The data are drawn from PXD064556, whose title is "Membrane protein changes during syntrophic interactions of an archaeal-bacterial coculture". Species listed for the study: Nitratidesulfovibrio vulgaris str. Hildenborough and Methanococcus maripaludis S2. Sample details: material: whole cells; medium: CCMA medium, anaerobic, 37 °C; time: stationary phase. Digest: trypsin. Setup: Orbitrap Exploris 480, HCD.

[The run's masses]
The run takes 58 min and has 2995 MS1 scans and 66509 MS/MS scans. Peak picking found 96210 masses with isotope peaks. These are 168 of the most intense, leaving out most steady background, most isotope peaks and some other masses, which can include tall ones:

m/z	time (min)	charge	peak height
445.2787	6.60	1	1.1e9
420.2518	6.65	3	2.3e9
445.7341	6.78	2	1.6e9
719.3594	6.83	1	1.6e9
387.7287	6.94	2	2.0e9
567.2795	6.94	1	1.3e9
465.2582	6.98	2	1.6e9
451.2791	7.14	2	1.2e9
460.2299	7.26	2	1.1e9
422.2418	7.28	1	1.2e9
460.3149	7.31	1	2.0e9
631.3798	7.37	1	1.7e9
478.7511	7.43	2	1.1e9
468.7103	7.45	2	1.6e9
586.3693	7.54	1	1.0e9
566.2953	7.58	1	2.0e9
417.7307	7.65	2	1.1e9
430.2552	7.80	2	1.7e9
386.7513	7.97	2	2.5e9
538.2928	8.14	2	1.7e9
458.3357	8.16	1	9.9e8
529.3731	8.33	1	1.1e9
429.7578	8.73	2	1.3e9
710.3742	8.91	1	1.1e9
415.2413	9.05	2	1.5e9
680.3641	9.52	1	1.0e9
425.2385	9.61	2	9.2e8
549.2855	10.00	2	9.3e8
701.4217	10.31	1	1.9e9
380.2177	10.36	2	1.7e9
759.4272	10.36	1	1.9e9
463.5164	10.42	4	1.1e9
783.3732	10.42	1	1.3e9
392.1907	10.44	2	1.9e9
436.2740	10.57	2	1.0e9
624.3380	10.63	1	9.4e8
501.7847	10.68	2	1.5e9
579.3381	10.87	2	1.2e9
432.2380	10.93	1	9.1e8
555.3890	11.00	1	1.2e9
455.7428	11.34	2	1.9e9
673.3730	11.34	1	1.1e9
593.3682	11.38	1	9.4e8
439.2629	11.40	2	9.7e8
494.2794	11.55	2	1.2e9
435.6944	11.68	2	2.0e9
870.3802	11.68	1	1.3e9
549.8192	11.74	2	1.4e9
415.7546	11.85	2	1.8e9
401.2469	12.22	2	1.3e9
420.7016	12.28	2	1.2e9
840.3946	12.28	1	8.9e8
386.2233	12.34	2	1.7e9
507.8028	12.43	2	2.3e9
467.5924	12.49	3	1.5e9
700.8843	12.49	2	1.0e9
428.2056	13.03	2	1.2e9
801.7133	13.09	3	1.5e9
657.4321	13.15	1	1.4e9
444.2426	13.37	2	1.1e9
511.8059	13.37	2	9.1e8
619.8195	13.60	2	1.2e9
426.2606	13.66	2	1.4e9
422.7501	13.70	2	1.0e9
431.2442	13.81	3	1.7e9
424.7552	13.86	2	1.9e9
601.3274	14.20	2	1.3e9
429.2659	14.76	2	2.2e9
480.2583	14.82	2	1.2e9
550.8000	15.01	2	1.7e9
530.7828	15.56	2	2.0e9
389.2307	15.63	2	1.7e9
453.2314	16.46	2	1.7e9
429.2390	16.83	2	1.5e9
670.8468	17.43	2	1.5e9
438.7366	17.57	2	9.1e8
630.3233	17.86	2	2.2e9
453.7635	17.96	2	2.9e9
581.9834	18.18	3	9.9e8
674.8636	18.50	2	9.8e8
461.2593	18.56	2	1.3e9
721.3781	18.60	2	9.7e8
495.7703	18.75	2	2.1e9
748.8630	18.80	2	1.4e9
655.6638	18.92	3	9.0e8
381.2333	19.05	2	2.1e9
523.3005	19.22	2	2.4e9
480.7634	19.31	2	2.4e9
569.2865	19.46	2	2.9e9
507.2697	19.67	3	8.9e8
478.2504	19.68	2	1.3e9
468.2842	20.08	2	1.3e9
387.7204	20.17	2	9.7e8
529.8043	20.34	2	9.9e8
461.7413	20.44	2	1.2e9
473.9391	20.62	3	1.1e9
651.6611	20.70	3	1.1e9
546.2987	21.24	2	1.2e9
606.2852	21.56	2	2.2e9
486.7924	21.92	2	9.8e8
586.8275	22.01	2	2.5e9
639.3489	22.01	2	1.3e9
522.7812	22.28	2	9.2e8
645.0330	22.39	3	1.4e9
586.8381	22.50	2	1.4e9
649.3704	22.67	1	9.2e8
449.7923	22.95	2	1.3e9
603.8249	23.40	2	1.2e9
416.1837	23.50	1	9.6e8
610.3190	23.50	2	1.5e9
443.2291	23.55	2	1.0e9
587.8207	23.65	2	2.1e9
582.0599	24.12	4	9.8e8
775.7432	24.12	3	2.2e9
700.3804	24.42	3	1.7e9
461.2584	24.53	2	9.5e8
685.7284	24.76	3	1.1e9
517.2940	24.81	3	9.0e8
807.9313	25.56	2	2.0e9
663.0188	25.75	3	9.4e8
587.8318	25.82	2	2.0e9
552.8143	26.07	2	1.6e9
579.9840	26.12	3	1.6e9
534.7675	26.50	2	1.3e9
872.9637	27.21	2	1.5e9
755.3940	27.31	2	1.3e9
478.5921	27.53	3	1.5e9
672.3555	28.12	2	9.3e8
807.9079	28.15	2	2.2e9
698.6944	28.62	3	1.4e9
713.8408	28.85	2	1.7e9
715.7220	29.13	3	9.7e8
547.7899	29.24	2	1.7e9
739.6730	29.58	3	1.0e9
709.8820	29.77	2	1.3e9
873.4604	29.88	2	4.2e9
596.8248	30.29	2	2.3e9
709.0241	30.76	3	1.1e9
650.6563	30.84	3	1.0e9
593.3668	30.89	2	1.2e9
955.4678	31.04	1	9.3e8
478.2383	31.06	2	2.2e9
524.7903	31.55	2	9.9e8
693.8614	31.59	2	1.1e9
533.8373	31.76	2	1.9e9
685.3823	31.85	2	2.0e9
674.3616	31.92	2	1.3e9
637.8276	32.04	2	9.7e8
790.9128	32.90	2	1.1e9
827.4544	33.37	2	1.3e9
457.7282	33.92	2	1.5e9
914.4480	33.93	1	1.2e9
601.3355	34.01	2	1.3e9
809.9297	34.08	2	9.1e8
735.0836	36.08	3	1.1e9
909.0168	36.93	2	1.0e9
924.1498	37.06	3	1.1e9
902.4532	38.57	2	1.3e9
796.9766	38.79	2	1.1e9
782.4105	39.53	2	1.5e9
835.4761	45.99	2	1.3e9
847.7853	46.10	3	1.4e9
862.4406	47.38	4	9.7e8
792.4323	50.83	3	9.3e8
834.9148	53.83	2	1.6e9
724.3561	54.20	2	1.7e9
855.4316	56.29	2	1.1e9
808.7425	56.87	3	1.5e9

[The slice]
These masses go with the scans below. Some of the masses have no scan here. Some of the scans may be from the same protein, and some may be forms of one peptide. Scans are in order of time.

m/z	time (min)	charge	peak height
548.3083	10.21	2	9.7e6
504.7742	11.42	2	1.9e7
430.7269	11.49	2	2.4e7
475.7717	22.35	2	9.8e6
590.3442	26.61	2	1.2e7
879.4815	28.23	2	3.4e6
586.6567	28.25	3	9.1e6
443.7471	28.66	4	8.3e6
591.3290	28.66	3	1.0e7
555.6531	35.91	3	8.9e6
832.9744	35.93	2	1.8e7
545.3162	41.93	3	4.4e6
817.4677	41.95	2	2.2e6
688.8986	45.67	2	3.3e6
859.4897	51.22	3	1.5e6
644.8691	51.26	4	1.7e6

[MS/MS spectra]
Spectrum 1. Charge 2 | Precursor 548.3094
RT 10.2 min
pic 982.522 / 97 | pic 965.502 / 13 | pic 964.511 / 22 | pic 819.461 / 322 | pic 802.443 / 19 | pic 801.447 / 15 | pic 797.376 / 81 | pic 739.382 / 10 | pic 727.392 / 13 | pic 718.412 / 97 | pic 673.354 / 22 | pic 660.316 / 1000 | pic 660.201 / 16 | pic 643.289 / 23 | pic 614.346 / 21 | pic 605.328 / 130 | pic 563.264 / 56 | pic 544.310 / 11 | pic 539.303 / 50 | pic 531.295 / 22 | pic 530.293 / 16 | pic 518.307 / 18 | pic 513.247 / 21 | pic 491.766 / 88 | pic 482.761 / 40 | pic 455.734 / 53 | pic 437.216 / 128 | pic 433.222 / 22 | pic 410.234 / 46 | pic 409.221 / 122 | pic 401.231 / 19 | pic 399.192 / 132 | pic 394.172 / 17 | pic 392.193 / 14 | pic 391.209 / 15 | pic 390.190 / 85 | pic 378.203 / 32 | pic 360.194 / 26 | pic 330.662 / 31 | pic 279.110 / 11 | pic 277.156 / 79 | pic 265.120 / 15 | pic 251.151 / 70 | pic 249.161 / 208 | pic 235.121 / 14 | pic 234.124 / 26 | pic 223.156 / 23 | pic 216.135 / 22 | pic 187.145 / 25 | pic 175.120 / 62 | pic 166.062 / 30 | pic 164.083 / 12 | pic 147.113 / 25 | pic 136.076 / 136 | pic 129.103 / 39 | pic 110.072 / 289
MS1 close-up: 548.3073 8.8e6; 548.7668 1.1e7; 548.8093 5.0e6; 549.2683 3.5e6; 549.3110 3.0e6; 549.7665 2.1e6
Peak labels: 129.103 is y1-H2O | 136.076 is imm(Y) | 147.113 is y1 | 249.161 is a2 | 277.156 is b2 | 360.194 is b3-H2O | 378.203 is b3 | 401.231 is y7-H2O^2 | 410.234 is y7^2 | 482.761 is y8-H2O^2 | 491.766 is y8^2 | 539.303 is precursor-H2O^2 | 605.328 is y5 | 718.412 is y6 | 801.447 is y7-H2O | 802.443 is b7-H2O | 819.461 is y7 | 964.511 is y8-H2O | 965.502 is y8-NH3 | 982.522 is y8
Assignment: IYTISKNEK
Estimated probability: 99%
Source protein: CBS domain-containing protein (MMP0052, Q6M165, Methanococcus maripaludis)
Another precursor seems to contribute: ADIHPGMAER (2+, m/z 548.77): 175.120 is y1 | 437.216 is b4 | 563.264 is y5 | 660.316 is y6 | 797.376 is y7

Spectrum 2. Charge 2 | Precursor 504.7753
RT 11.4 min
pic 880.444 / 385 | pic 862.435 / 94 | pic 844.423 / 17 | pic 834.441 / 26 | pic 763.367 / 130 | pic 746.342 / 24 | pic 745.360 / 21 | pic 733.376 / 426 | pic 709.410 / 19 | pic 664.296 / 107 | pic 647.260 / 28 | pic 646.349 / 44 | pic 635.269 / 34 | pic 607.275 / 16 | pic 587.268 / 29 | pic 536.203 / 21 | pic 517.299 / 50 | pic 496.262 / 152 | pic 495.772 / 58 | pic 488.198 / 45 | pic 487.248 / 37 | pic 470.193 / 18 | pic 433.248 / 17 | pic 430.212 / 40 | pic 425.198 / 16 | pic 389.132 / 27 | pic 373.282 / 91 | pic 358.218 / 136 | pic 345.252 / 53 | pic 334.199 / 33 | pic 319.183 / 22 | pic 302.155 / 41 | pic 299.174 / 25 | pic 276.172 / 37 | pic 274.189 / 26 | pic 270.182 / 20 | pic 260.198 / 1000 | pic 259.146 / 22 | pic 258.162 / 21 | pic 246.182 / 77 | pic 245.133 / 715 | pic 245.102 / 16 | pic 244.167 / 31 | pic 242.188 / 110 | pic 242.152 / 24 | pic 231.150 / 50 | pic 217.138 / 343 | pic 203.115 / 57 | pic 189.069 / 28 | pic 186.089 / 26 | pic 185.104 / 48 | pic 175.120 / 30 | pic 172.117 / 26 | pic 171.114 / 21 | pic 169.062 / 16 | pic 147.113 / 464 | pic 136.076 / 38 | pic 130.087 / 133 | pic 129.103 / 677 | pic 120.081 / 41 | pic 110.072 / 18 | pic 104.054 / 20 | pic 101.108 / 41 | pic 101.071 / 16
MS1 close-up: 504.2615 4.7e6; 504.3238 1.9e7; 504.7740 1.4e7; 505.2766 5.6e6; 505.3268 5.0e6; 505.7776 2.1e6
Peak labels: 101.108 is a1 | 120.081 is imm(F) | 129.103 is y1-H2O | 130.087 is y1-NH3 | 147.113 is y1 | 246.182 is y2 | 258.162 is b2-H2O | 259.146 is b2-NH3 | 276.172 is b2 | 345.252 is y3 | 389.132 is internal SEGD | 495.772 is precursor-H2O^2 | 496.262 is precursor-NH3^2 | 517.299 is y5 | 646.349 is y6 | 664.296 is b6 | 733.376 is y7 | 745.360 is b7-H2O | 746.342 is b7-NH3 | 763.367 is b7 | 834.441 is a8 | 844.423 is b8-H2O | 862.435 is b8 | 880.444 is y8
Assignment: KFSEGDVVK
Estimated probability: 99%
Source protein: CBS domain-containing protein (MMP0052, Q6M165, Methanococcus maripaludis)

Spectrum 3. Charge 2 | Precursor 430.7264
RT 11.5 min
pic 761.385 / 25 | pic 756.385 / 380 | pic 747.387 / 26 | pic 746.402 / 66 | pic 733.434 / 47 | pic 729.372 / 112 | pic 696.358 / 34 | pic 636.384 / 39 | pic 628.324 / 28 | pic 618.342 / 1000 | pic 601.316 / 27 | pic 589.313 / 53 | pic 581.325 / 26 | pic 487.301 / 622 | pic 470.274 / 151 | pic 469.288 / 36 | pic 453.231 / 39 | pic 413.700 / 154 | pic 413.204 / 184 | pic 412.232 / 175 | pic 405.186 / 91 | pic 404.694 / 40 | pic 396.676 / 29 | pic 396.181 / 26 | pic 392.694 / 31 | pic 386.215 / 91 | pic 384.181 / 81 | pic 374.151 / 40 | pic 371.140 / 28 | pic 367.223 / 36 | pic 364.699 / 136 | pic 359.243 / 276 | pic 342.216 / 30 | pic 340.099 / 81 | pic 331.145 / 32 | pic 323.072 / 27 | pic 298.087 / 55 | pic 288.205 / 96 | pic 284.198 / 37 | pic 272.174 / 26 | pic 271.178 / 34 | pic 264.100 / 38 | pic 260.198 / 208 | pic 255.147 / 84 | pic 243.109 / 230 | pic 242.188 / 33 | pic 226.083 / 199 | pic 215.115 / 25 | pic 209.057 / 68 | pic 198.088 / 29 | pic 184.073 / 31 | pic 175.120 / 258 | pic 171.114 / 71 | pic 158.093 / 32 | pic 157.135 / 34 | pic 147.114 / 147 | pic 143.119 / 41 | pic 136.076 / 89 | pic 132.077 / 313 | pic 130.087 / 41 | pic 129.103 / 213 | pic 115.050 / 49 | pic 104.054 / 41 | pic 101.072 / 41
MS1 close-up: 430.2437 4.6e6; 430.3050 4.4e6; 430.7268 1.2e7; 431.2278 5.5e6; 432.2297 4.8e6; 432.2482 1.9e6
Peak labels: 101.072 is imm(Q) | 104.054 is imm(M) | 158.093 is y1-NH3 | 175.120 is y1 | 215.115 is a2 | 226.083 is b2-NH3 | 243.109 is b2 | 271.178 is y2-NH3 | 288.205 is y2 | 331.145 is internal MQA | 342.216 is y3-NH3 | 359.243 is y3 | 374.151 is b3 | 469.288 is y4-H2O | 470.274 is y4-NH3 | 487.301 is y4 | 601.316 is y5-NH3 | 618.342 is y5 | 729.372 is y6-NH3 | 746.402 is y6
Assignment: NQMQALR
Estimated probability: 99%
Source protein: CBS domain-containing protein (MMP0052, Q6M165, Methanococcus maripaludis)

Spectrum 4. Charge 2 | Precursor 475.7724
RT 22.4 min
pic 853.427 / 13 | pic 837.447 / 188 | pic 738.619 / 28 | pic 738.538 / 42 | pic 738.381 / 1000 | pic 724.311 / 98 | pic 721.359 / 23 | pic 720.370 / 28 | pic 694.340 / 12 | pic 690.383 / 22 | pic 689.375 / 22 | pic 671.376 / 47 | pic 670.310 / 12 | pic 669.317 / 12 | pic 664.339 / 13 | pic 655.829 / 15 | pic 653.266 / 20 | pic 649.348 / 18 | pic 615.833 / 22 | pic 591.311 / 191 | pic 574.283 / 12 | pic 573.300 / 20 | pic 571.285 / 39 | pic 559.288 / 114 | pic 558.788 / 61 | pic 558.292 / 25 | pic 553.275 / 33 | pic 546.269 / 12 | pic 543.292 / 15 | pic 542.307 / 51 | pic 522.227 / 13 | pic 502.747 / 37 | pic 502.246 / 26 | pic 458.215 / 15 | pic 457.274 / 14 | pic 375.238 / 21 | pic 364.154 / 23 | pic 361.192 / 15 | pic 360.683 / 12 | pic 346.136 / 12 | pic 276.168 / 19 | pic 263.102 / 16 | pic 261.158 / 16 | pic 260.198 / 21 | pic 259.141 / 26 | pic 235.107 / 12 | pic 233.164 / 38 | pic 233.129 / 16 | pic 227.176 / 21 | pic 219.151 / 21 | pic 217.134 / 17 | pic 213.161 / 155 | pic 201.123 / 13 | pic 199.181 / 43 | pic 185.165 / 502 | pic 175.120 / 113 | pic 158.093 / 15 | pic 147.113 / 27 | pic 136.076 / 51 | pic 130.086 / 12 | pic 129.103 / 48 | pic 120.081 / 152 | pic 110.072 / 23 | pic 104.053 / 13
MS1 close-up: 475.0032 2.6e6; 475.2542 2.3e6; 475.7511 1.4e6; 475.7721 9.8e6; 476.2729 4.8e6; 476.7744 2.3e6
Peak labels: 120.081 is imm(F) | 158.093 is y1-NH3 | 175.120 is y1 | 185.165 is a2 | 201.123 is internal TV | 213.161 is b2 | 235.107 is internal FD-CO | 259.141 is y2-NH3 | 263.102 is internal FD | 276.168 is y2 | 364.154 is internal FDT | 375.238 is y3 | 558.292 is b5-H2O | 573.300 is y5-H2O | 574.283 is y5-NH3 | 591.311 is y5 | 720.370 is y6-H2O | 721.359 is y6-NH3 | 738.381 is y6 | 837.447 is y7
Assignment: IVFDTVTR
Estimated probability: 95%
Source protein: CBS domain-containing protein (MMP0052, Q6M165, Methanococcus maripaludis)

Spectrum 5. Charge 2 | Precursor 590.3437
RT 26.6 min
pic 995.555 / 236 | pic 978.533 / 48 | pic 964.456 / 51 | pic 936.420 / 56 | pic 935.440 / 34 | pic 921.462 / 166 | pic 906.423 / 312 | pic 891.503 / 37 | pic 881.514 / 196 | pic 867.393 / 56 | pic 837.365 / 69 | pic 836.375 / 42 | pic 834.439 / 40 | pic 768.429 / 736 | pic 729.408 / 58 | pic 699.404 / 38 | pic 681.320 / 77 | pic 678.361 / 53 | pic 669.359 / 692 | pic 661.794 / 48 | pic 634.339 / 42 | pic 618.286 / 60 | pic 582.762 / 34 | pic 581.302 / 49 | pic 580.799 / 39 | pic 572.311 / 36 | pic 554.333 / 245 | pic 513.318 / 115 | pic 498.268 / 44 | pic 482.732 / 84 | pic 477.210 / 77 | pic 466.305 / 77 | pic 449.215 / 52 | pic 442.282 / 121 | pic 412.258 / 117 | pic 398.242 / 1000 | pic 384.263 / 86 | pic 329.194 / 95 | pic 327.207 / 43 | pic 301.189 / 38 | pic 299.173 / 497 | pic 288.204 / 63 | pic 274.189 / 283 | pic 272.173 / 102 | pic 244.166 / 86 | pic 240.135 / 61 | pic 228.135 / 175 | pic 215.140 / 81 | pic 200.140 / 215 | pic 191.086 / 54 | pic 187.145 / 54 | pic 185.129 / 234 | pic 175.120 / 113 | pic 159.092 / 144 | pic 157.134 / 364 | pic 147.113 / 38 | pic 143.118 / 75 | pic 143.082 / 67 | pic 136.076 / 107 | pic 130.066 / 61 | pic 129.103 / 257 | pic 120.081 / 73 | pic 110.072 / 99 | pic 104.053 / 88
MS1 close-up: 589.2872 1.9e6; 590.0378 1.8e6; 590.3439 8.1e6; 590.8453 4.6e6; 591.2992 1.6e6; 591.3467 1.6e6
Peak labels: 129.103 is y1-H2O | 147.113 is y1 | 157.134 is a2 | 185.129 is b2 | 200.140 is internal LN-CO | 228.135 is internal LN | 244.166 is y2 | 299.173 is b3 | 301.189 is y3 | 384.263 is a4 | 398.242 is y4 | 412.258 is b4 | 554.333 is y6 | 669.359 is y7 | 768.429 is y8 | 881.514 is y9 | 978.533 is y10-NH3 | 995.555 is y10
Assignment: ALNLVDGVPGPK
Estimated probability: 99%
Source protein: CBS domain-containing protein (MMP0052, Q6M165, Methanococcus maripaludis)

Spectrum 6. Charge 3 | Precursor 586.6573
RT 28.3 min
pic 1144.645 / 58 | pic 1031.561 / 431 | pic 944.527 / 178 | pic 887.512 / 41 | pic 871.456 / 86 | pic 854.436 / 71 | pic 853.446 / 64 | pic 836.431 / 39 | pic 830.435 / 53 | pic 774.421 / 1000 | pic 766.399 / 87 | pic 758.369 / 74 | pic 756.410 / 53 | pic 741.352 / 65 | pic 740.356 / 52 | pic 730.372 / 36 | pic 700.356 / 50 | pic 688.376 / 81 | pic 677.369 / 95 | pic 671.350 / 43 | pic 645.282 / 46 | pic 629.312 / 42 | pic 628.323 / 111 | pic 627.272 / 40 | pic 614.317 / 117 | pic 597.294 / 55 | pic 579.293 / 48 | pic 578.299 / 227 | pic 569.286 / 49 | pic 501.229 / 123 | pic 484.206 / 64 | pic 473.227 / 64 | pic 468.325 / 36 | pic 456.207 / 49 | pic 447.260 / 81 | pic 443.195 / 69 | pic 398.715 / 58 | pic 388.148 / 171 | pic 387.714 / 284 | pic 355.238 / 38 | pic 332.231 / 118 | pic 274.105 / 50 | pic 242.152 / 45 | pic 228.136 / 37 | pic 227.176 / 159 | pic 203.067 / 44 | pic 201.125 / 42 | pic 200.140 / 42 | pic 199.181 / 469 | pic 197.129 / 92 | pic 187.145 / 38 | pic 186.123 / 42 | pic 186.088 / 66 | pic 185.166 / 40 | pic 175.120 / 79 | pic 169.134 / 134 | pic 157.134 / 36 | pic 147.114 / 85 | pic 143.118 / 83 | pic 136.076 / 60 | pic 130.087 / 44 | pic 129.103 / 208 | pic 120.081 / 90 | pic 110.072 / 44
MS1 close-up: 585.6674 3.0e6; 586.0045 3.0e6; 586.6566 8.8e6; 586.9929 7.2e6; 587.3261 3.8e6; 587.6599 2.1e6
Peak labels: 129.103 is y1-H2O | 130.087 is y1-NH3 | 147.114 is y1 | 169.134 is internal PV-CO | 186.088 is internal AN | 186.123 is internal GK | 197.129 is internal PV | 199.181 is a2 | 200.140 is internal NI-CO | 201.125 is internal LS | 203.067 is internal SD | 227.176 is b2 | 228.136 is internal NI | 274.105 is internal SDA | 332.231 is y3 | 387.714 is y7^2 | 388.148 is internal SDAN | 443.195 is internal PVMD | 447.260 is y4 | 578.299 is y5 | 597.294 is b6-NH3 | 614.317 is b6 | 677.369 is y6 | 756.410 is y7-H2O | 766.399 is y15^2 | 774.421 is y7 | 853.446 is b9-H2O | 854.436 is b9-NH3 | 871.456 is b9 | 887.512 is y8 | 944.527 is y9 | 1031.561 is y10 | 1144.645 is y11
Assignment: LLSDANISGIPVMDGKK
Estimated probability: 99%
Source protein: CBS domain-containing protein (MMP0052, Q6M165, Methanococcus maripaludis)

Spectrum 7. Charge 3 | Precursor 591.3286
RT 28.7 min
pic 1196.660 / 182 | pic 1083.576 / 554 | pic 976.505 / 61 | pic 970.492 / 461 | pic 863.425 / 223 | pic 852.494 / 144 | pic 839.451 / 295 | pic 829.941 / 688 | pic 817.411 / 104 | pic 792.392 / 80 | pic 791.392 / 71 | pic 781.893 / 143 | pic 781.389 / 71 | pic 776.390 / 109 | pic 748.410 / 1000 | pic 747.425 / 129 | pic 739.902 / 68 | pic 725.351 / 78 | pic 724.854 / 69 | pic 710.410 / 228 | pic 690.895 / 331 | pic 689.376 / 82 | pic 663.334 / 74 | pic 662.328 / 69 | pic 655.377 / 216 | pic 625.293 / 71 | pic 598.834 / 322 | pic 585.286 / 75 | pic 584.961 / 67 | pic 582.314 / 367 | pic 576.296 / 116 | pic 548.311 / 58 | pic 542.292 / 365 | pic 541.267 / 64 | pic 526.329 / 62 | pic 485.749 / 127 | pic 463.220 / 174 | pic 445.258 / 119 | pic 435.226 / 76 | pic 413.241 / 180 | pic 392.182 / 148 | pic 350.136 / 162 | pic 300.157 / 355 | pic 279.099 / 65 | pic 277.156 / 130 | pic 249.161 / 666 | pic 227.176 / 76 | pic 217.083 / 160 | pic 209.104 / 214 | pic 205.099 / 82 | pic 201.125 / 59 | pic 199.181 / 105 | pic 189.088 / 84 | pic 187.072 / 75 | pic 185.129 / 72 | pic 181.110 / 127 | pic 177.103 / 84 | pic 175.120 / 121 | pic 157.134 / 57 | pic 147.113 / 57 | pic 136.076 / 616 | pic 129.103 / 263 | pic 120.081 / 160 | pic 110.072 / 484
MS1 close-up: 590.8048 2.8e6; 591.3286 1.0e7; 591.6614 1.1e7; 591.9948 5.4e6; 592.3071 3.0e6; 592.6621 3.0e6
Peak labels: 110.072 is imm(H) | 136.076 is imm(Y) | 157.134 is internal AL-CO | 175.120 is y1 | 185.129 is internal AL | 187.072 is internal DA | 199.181 is internal LI-CO | 227.176 is internal LI | 249.161 is a2 | 277.156 is b2 | 279.099 is internal YD | 300.157 is internal DAL | 350.136 is internal YDA | 392.182 is b3 | 413.241 is internal DALI | 435.226 is a4 | 445.258 is y4 | 463.220 is b4 | 485.749 is y8^2 | 542.292 is y9^2 | 582.314 is y5 | 598.834 is y10^2 | 655.377 is y11^2 | 690.895 is y12^2 | 710.410 is y6 | 739.902 is y13-NH3^2 | 748.410 is y13^2 | 829.941 is y14^2 | 839.451 is y7 | 970.492 is y8 | 1083.576 is y9 | 1196.660 is y10
Assignment: IYDALILMEKHNVGR
Estimated probability: 99%
Source protein: CBS domain-containing protein (MMP0052, Q6M165, Methanococcus maripaludis)

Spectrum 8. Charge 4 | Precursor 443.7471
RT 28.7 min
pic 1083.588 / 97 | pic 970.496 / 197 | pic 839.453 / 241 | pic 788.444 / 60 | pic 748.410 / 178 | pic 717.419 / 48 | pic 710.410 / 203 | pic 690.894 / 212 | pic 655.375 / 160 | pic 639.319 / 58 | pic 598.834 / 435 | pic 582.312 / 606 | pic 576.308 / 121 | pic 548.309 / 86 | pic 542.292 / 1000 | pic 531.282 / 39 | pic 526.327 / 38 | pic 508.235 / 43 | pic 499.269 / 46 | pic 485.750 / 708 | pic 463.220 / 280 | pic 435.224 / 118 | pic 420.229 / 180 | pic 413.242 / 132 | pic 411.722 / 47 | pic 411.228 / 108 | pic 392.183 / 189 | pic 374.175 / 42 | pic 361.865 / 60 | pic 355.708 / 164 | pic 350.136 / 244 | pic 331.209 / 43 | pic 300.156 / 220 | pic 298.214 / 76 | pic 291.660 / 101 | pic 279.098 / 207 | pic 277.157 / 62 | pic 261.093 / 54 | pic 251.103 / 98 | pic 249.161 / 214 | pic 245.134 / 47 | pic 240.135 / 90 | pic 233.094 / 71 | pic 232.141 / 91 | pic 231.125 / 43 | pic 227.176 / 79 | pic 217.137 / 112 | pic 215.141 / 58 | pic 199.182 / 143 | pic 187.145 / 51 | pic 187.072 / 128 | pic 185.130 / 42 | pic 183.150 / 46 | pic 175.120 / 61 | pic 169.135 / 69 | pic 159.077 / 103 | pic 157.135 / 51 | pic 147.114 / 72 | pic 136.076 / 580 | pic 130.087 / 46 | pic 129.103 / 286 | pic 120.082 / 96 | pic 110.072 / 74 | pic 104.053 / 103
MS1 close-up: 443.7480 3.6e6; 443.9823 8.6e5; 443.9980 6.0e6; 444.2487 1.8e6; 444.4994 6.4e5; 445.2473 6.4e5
Same neutral mass as scan 7, in a different charge state and at about the same time. Recurring here: that scan's y8, y8^2, y9, y9^2, y10^2, y11^2, y12^2 and y13^2.
Peak labels: 104.053 is imm(M) | 110.072 is imm(H) | 136.076 is imm(Y) | 157.135 is internal AL-CO | 159.077 is internal DA-CO | 175.120 is y1 | 185.130 is internal AL | 187.072 is internal DA | 199.182 is internal LI-CO | 217.137 is internal LM-CO | 227.176 is internal LI | 232.141 is y2 | 233.094 is internal ME-CO | 245.134 is internal LM | 249.161 is a2 | 251.103 is internal YD-CO | 261.093 is internal ME | 277.157 is b2 | 279.098 is internal YD | 291.660 is y5^2 | 298.214 is internal ALI | 300.156 is internal DAL | 331.209 is y3 | 350.136 is internal YDA | 355.708 is y6^2 | 361.865 is y9^3 | 374.175 is b3-H2O | 392.183 is b3 | 411.228 is y7-H2O^2 | 413.242 is internal DALI | 420.229 is y7^2 | 435.224 is a4 | 463.220 is b4 | 485.750 is y8^2 | 499.269 is y13^3 | 542.292 is y9^2 | 548.309 is a5 | 576.308 is b5 | 582.312 is y5 | 598.834 is y10^2 | 655.375 is y11^2 | 690.894 is y12^2 | 710.410 is y6 | 748.410 is y13^2 | 839.453 is y7 | 970.496 is y8 | 1083.588 is y9
Assignment: IYDALILMEKHNVGR
Estimated probability: 99%
Source protein: CBS domain-containing protein (MMP0052, Q6M165, Methanococcus maripaludis)

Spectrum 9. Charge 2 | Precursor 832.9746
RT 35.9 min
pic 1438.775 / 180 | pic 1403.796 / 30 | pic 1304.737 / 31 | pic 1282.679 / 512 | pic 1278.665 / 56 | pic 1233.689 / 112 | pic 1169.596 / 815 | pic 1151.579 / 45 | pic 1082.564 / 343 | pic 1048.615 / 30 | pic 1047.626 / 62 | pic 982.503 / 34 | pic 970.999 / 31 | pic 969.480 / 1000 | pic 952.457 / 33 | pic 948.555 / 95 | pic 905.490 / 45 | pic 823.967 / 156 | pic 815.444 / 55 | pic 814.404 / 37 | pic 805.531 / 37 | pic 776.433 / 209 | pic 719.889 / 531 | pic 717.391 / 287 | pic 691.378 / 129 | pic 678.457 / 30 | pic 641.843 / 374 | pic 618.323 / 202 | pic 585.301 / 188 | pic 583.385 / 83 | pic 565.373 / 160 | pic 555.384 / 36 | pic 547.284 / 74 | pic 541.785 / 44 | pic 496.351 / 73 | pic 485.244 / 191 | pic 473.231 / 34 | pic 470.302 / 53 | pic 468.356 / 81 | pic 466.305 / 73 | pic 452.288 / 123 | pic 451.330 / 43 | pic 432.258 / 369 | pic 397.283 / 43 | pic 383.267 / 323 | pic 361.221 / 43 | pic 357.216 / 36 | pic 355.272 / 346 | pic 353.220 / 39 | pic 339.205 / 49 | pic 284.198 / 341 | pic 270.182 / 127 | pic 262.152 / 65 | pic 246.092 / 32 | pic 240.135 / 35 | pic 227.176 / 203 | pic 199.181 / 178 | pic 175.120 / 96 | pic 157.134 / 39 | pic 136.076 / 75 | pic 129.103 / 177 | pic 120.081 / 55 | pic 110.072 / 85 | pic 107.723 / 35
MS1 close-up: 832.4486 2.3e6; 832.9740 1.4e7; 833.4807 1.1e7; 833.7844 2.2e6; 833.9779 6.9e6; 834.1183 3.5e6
Peak labels: 110.072 is imm(H) | 175.120 is y1 | 199.181 is a2 | 227.176 is b2 | 262.152 is y2 | 270.182 is internal LGV | 284.198 is b3 | 355.272 is a4 | 357.216 is internal GVLS | 361.221 is y3 | 383.267 is b4 | 432.258 is y4 | 468.356 is a5 | 485.244 is y9^2 | 496.351 is b5 | 541.785 is y10^2 | 547.284 is y5 | 565.373 is b6-H2O | 583.385 is b6 | 585.301 is y11^2 | 618.323 is y6 | 641.843 is y12^2 | 678.457 is b7-H2O | 691.378 is y13^2 | 717.391 is y7 | 719.889 is y14^2 | 776.433 is y15^2 | 814.404 is y8-H2O | 823.967 is precursor-H2O^2 | 948.555 is b9 | 952.457 is y9-NH3 | 969.480 is y9 | 1047.626 is b10 | 1082.564 is y10 | 1151.579 is y11-H2O | 1169.596 is y11 | 1233.689 is b12 | 1282.679 is y12 | 1304.737 is b13 | 1403.796 is b14 | 1438.775 is y14
Assignment: LLGVLSLHDVADAVSR
Estimated probability: 99%
Source protein: CBS domain-containing protein (MMP0052, Q6M165, Methanococcus maripaludis)

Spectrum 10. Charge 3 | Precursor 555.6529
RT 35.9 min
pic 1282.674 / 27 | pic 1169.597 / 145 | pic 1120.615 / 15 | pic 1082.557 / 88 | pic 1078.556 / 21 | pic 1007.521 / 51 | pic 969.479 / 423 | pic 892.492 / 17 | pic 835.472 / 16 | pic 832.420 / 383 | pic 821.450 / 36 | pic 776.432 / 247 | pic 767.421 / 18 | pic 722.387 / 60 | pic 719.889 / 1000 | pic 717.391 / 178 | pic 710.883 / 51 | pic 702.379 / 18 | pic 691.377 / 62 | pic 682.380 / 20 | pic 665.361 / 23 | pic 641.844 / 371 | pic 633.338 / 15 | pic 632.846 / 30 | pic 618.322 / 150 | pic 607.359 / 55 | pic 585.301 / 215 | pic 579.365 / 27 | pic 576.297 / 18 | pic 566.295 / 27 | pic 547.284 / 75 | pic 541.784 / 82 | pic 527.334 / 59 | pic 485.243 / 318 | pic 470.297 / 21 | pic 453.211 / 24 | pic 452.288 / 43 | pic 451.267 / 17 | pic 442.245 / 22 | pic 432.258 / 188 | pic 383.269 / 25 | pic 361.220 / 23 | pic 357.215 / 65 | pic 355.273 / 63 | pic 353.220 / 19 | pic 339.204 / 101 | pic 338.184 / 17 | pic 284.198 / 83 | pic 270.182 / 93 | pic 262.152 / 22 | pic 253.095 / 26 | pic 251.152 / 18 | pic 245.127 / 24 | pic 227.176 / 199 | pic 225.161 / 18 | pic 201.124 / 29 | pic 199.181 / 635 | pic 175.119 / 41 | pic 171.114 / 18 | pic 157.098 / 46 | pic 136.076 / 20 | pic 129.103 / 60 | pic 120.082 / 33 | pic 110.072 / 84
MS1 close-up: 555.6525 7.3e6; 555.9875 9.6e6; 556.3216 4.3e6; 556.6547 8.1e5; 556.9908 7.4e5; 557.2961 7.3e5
Same neutral mass as scan 9, at another charge and at about the same time. Shared peaks include that scan's y10^2, y11, y11^2, y12, y12^2, y13^2, y14^2 and y15^2.
Peak labels: 110.072 is imm(H) | 129.103 is internal GV-CO | 157.098 is internal GV | 171.114 is internal LG | 175.119 is y1 | 199.181 is a2 | 201.124 is internal LS | 227.176 is b2 | 245.127 is y2-NH3 | 251.152 is internal LH | 253.095 is internal HD | 262.152 is y2 | 270.182 is internal LGV | 284.198 is b3 | 338.184 is internal SLH | 355.273 is a4 | 357.215 is internal GVLS | 361.220 is y3 | 383.269 is b4 | 432.258 is y4 | 451.267 is internal LSLH | 453.211 is internal SLHD | 485.243 is y9^2 | 541.784 is y10^2 | 547.284 is y5 | 576.297 is y11-H2O^2 | 585.301 is y11^2 | 618.322 is y6 | 641.844 is y12^2 | 691.377 is y13^2 | 710.883 is y14-H2O^2 | 717.391 is y7 | 719.889 is y14^2 | 767.421 is y15-H2O^2 | 776.432 is y15^2 | 832.420 is y8 | 969.479 is y9 | 1082.557 is y10 | 1169.597 is y11 | 1282.674 is y12
Assignment: LLGVLSLHDVADAVSR
Estimated probability: 99%
Source protein: CBS domain-containing protein (MMP0052, Q6M165, Methanococcus maripaludis)

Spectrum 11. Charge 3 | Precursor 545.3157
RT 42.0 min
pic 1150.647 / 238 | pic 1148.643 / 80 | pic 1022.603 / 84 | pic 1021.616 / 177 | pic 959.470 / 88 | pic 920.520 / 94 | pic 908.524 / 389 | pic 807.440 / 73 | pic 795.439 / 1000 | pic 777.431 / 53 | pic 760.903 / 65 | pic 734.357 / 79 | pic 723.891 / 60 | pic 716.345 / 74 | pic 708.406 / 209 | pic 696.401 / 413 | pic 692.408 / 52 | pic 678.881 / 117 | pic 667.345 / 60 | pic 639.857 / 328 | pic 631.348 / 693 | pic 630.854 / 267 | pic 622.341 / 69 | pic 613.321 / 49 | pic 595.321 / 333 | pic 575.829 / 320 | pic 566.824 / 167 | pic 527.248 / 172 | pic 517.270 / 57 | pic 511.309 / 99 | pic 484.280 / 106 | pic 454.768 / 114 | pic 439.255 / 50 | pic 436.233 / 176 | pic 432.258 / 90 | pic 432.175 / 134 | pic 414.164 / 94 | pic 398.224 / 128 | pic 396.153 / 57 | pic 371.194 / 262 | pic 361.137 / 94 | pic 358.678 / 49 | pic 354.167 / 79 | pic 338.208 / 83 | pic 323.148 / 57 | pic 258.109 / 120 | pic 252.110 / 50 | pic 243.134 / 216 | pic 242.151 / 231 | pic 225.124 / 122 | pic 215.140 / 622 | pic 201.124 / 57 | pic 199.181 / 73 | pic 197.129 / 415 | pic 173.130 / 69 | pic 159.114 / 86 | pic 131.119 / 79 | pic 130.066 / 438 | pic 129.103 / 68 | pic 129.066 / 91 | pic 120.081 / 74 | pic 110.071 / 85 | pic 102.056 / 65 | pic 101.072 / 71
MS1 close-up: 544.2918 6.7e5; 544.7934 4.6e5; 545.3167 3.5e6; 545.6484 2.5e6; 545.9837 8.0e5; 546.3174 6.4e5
Peak labels: 101.072 is imm(Q) | 102.056 is a1 | 129.103 is y1-H2O | 173.130 is internal IS-CO | 201.124 is internal IS | 215.140 is a2 | 225.124 is b2-H2O | 242.151 is internal LQ | 243.134 is b2 | 258.109 is internal QE | 338.208 is b3-H2O | 371.194 is internal LQE | 398.224 is y6^2 | 432.258 is y3 | 454.768 is y7^2 | 484.280 is b4 | 511.309 is y8^2 | 566.824 is y9-H2O^2 | 575.829 is y9^2 | 595.321 is y4 | 613.321 is b5 | 630.854 is y10-H2O^2 | 631.348 is y10-NH3^2 | 639.857 is y10^2 | 696.401 is y11^2 | 708.406 is y5 | 777.431 is y6-H2O | 795.439 is y6 | 908.524 is y7 | 1021.616 is y8 | 1150.647 is y9
Assignment: EILQELISIYREK
Estimated probability: 99%
Source protein: CBS domain-containing protein (MMP0052, Q6M165, Methanococcus maripaludis)

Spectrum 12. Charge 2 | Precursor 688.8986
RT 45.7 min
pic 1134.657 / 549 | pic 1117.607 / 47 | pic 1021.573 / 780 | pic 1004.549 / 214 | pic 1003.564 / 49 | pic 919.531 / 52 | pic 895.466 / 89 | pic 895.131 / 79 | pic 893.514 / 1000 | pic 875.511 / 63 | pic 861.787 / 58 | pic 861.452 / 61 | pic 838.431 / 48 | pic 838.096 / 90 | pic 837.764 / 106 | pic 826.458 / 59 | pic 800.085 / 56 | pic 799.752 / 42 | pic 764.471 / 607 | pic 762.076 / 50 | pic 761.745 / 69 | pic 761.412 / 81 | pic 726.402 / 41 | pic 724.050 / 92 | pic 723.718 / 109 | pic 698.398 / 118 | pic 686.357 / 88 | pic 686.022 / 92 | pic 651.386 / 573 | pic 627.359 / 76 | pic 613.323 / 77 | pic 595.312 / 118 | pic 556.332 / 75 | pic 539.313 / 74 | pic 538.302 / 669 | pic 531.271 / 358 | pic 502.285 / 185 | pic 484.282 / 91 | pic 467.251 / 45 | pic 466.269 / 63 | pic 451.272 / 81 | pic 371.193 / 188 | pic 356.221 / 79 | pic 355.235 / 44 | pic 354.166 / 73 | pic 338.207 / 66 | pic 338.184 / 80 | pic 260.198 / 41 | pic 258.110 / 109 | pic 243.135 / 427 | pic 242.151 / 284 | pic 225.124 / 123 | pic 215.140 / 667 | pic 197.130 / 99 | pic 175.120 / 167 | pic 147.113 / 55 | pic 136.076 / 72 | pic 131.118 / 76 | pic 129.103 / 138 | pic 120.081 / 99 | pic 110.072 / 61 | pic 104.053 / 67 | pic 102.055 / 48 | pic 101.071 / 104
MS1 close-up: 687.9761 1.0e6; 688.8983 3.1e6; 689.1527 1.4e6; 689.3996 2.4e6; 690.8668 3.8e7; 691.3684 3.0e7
Compared with scan 11, this peptide measures about 257.14 Da lighter. Shared peaks include scan 11's b2, b4 and b5. Shifted by that mass: scan 11's y3 to 175.120 (y1 here), y4 to 338.184 (y2 here), y5 to 451.272 (y3 here), y6 to 538.302 (y4 here), y7 to 651.386 (y5 here).
Peak labels: 101.071 is imm(Q) | 102.055 is a1 | 136.076 is imm(Y) | 175.120 is y1 | 215.140 is a2 | 225.124 is b2-H2O | 242.151 is internal LQ | 243.135 is b2 | 258.110 is internal QE | 338.184 is y2 | 338.207 is b3-H2O | 355.235 is internal ILQ | 356.221 is b3 | 371.193 is internal LQE | 451.272 is y3 | 466.269 is b4-H2O | 467.251 is b4-NH3 | 484.282 is b4 | 502.285 is y8-H2O^2 | 538.302 is y4 | 595.312 is b5-H2O | 613.323 is b5 | 651.386 is y5 | 726.402 is b6 | 764.471 is y6 | 875.511 is y7-H2O | 893.514 is y7 | 1003.564 is y8-H2O | 1004.549 is y8-NH3 | 1021.573 is y8 | 1134.657 is y9
Assignment: EILQELISIYR
Estimated probability: 99%
Source protein: CBS domain-containing protein (MMP0052, Q6M165, Methanococcus maripaludis)

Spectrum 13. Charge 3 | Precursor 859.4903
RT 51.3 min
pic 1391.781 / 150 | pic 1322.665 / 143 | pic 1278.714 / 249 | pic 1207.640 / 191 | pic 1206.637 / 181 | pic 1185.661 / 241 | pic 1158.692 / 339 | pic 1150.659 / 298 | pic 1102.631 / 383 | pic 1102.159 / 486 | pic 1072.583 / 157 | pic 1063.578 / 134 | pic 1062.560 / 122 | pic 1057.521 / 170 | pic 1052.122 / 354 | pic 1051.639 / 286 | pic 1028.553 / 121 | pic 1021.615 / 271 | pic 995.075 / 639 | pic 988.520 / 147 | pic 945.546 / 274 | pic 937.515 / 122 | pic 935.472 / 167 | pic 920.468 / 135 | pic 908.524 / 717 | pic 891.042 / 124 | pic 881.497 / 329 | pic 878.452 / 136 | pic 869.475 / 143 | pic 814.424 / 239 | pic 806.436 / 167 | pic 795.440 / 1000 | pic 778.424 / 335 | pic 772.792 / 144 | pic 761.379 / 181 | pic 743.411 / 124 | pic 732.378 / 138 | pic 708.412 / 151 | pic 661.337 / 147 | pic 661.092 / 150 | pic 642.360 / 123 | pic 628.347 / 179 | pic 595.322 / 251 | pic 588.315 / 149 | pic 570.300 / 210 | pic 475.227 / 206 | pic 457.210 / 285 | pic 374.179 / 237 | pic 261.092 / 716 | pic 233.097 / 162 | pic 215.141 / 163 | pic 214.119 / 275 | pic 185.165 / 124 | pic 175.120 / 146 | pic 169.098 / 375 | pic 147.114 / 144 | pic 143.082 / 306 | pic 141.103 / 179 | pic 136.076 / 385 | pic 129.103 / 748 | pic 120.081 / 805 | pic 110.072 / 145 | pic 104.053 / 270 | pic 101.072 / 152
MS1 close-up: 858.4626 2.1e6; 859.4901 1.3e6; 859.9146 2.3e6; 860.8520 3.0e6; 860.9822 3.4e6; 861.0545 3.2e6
Against scan 11, this peptide measures about 942.52 Da heavier. The peaks in common include scan 11's y4, y5, y6, y7, y8 and y9. Moved by the same mass: scan 11's b2 to 1185.661 (b10 here).
Peak labels: 101.072 is imm(Q) | 104.053 is imm(M) | 129.103 is y1-H2O | 136.076 is imm(Y) | 147.114 is y1 | 215.141 is internal LT | 233.097 is a2 | 261.092 is b2 | 374.179 is b3 | 457.210 is b4-H2O | 475.227 is b4 | 570.300 is b5-H2O | 588.315 is b5 | 595.322 is y4 | 708.412 is y5 | 772.792 is y19^3 | 778.424 is b13^2 | 795.440 is y6 | 908.524 is y7 | 945.546 is y15^2 | 995.075 is y16^2 | 1021.615 is y8 | 1051.639 is y17^2 | 1072.583 is b9 | 1102.159 is y18^2 | 1150.659 is y9 | 1158.692 is y19^2 | 1185.661 is b10 | 1278.714 is y10 | 1391.781 is y11
Assignment: MELTIVQKEILQELISIYREK
Estimated probability: 99%
Source protein: CBS domain-containing protein (MMP0052, Q6M165, Methanococcus maripaludis)

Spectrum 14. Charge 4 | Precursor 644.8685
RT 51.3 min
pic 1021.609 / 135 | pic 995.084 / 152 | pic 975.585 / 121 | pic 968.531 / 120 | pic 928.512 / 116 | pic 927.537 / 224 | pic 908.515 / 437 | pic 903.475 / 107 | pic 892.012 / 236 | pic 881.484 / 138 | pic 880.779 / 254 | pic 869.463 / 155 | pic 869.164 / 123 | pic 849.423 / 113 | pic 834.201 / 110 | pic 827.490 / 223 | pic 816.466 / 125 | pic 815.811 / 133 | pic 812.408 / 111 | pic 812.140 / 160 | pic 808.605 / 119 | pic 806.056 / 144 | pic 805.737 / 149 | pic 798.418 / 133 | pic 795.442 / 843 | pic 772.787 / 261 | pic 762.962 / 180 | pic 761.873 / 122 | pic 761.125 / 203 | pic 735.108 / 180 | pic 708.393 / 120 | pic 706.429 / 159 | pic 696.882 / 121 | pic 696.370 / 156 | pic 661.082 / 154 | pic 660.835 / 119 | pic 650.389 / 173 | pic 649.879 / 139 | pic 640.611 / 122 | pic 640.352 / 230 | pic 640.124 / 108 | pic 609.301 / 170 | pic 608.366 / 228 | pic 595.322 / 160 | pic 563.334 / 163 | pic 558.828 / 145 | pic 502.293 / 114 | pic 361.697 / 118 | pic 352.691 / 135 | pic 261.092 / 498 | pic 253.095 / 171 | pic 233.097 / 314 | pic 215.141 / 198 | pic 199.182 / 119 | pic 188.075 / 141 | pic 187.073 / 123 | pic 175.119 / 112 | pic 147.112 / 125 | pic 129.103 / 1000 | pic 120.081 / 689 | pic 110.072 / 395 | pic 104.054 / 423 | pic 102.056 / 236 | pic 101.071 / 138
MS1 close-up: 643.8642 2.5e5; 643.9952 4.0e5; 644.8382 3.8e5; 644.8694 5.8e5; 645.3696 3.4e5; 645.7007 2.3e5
The same neutral mass as scan 13, at another charge and at about the same time. The peaks in common include scan 13's b2, y1, y4, y6, y7, y8, y16^2 and y19^3.
Peak labels: 101.071 is imm(Q) | 102.056 is imm(E) | 104.054 is imm(M) | 129.103 is y1-H2O | 147.112 is y1 | 233.097 is a2 | 261.092 is b2 | 502.293 is y12^3 | 595.322 is y4 | 640.352 is precursor-H2O^4 | 640.611 is precursor-NH3^4 | 649.879 is b11^2 | 708.393 is y5 | 735.108 is y18^3 | 772.787 is y19^3 | 795.442 is y6 | 798.418 is b7-NH3 | 815.811 is y20^3 | 908.515 is y7 | 995.084 is y16^2 | 1021.609 is y8
Assignment: MELTIVQKEILQELISIYREK
Estimated probability: 99%
Source protein: CBS domain-containing protein (MMP0052, Q6M165, Methanococcus maripaludis)

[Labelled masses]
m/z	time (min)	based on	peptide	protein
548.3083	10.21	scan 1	IYTISKNEK	CBS domain-containing protein (Q6M165)
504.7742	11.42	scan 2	KFSEGDVVK	CBS domain-containing protein (Q6M165)
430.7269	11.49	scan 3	NQMQALR	CBS domain-containing protein (Q6M165)
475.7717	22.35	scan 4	IVFDTVTR	CBS domain-containing protein (Q6M165)
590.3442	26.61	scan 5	ALNLVDGVPGPK	CBS domain-containing protein (Q6M165)
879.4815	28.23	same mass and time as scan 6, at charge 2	LLSDANISGIPVMDGKK	CBS domain-containing protein (Q6M165)
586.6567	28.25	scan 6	LLSDANISGIPVMDGKK	CBS domain-containing protein (Q6M165)
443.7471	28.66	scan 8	IYDALILMEKHNVGR	CBS domain-containing protein (Q6M165)
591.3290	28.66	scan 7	IYDALILMEKHNVGR	CBS domain-containing protein (Q6M165)
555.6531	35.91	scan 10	LLGVLSLHDVADAVSR	CBS domain-containing protein (Q6M165)
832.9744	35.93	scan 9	LLGVLSLHDVADAVSR	CBS domain-containing protein (Q6M165)
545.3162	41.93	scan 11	EILQELISIYREK	CBS domain-containing protein (Q6M165)
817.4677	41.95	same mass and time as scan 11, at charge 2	EILQELISIYREK	CBS domain-containing protein (Q6M165)
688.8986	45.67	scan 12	EILQELISIYR	CBS domain-containing protein (Q6M165)
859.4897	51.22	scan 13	MELTIVQKEILQELISIYREK	CBS domain-containing protein (Q6M165)
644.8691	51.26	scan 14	MELTIVQKEILQELISIYREK	CBS domain-containing protein (Q6M165)

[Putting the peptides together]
- Scans 1, 2, 3, 4, 5, 6, 7, 8, 9, 10, 11, 12, 13 and 14: 11 peptides of CBS domain-containing protein (MMP0052, Q6M165, Methanococcus maripaludis). These scans cover residues 1-21, 43-61, 101-108, 124-132, 196-228 and 243-266 of its 303 residues.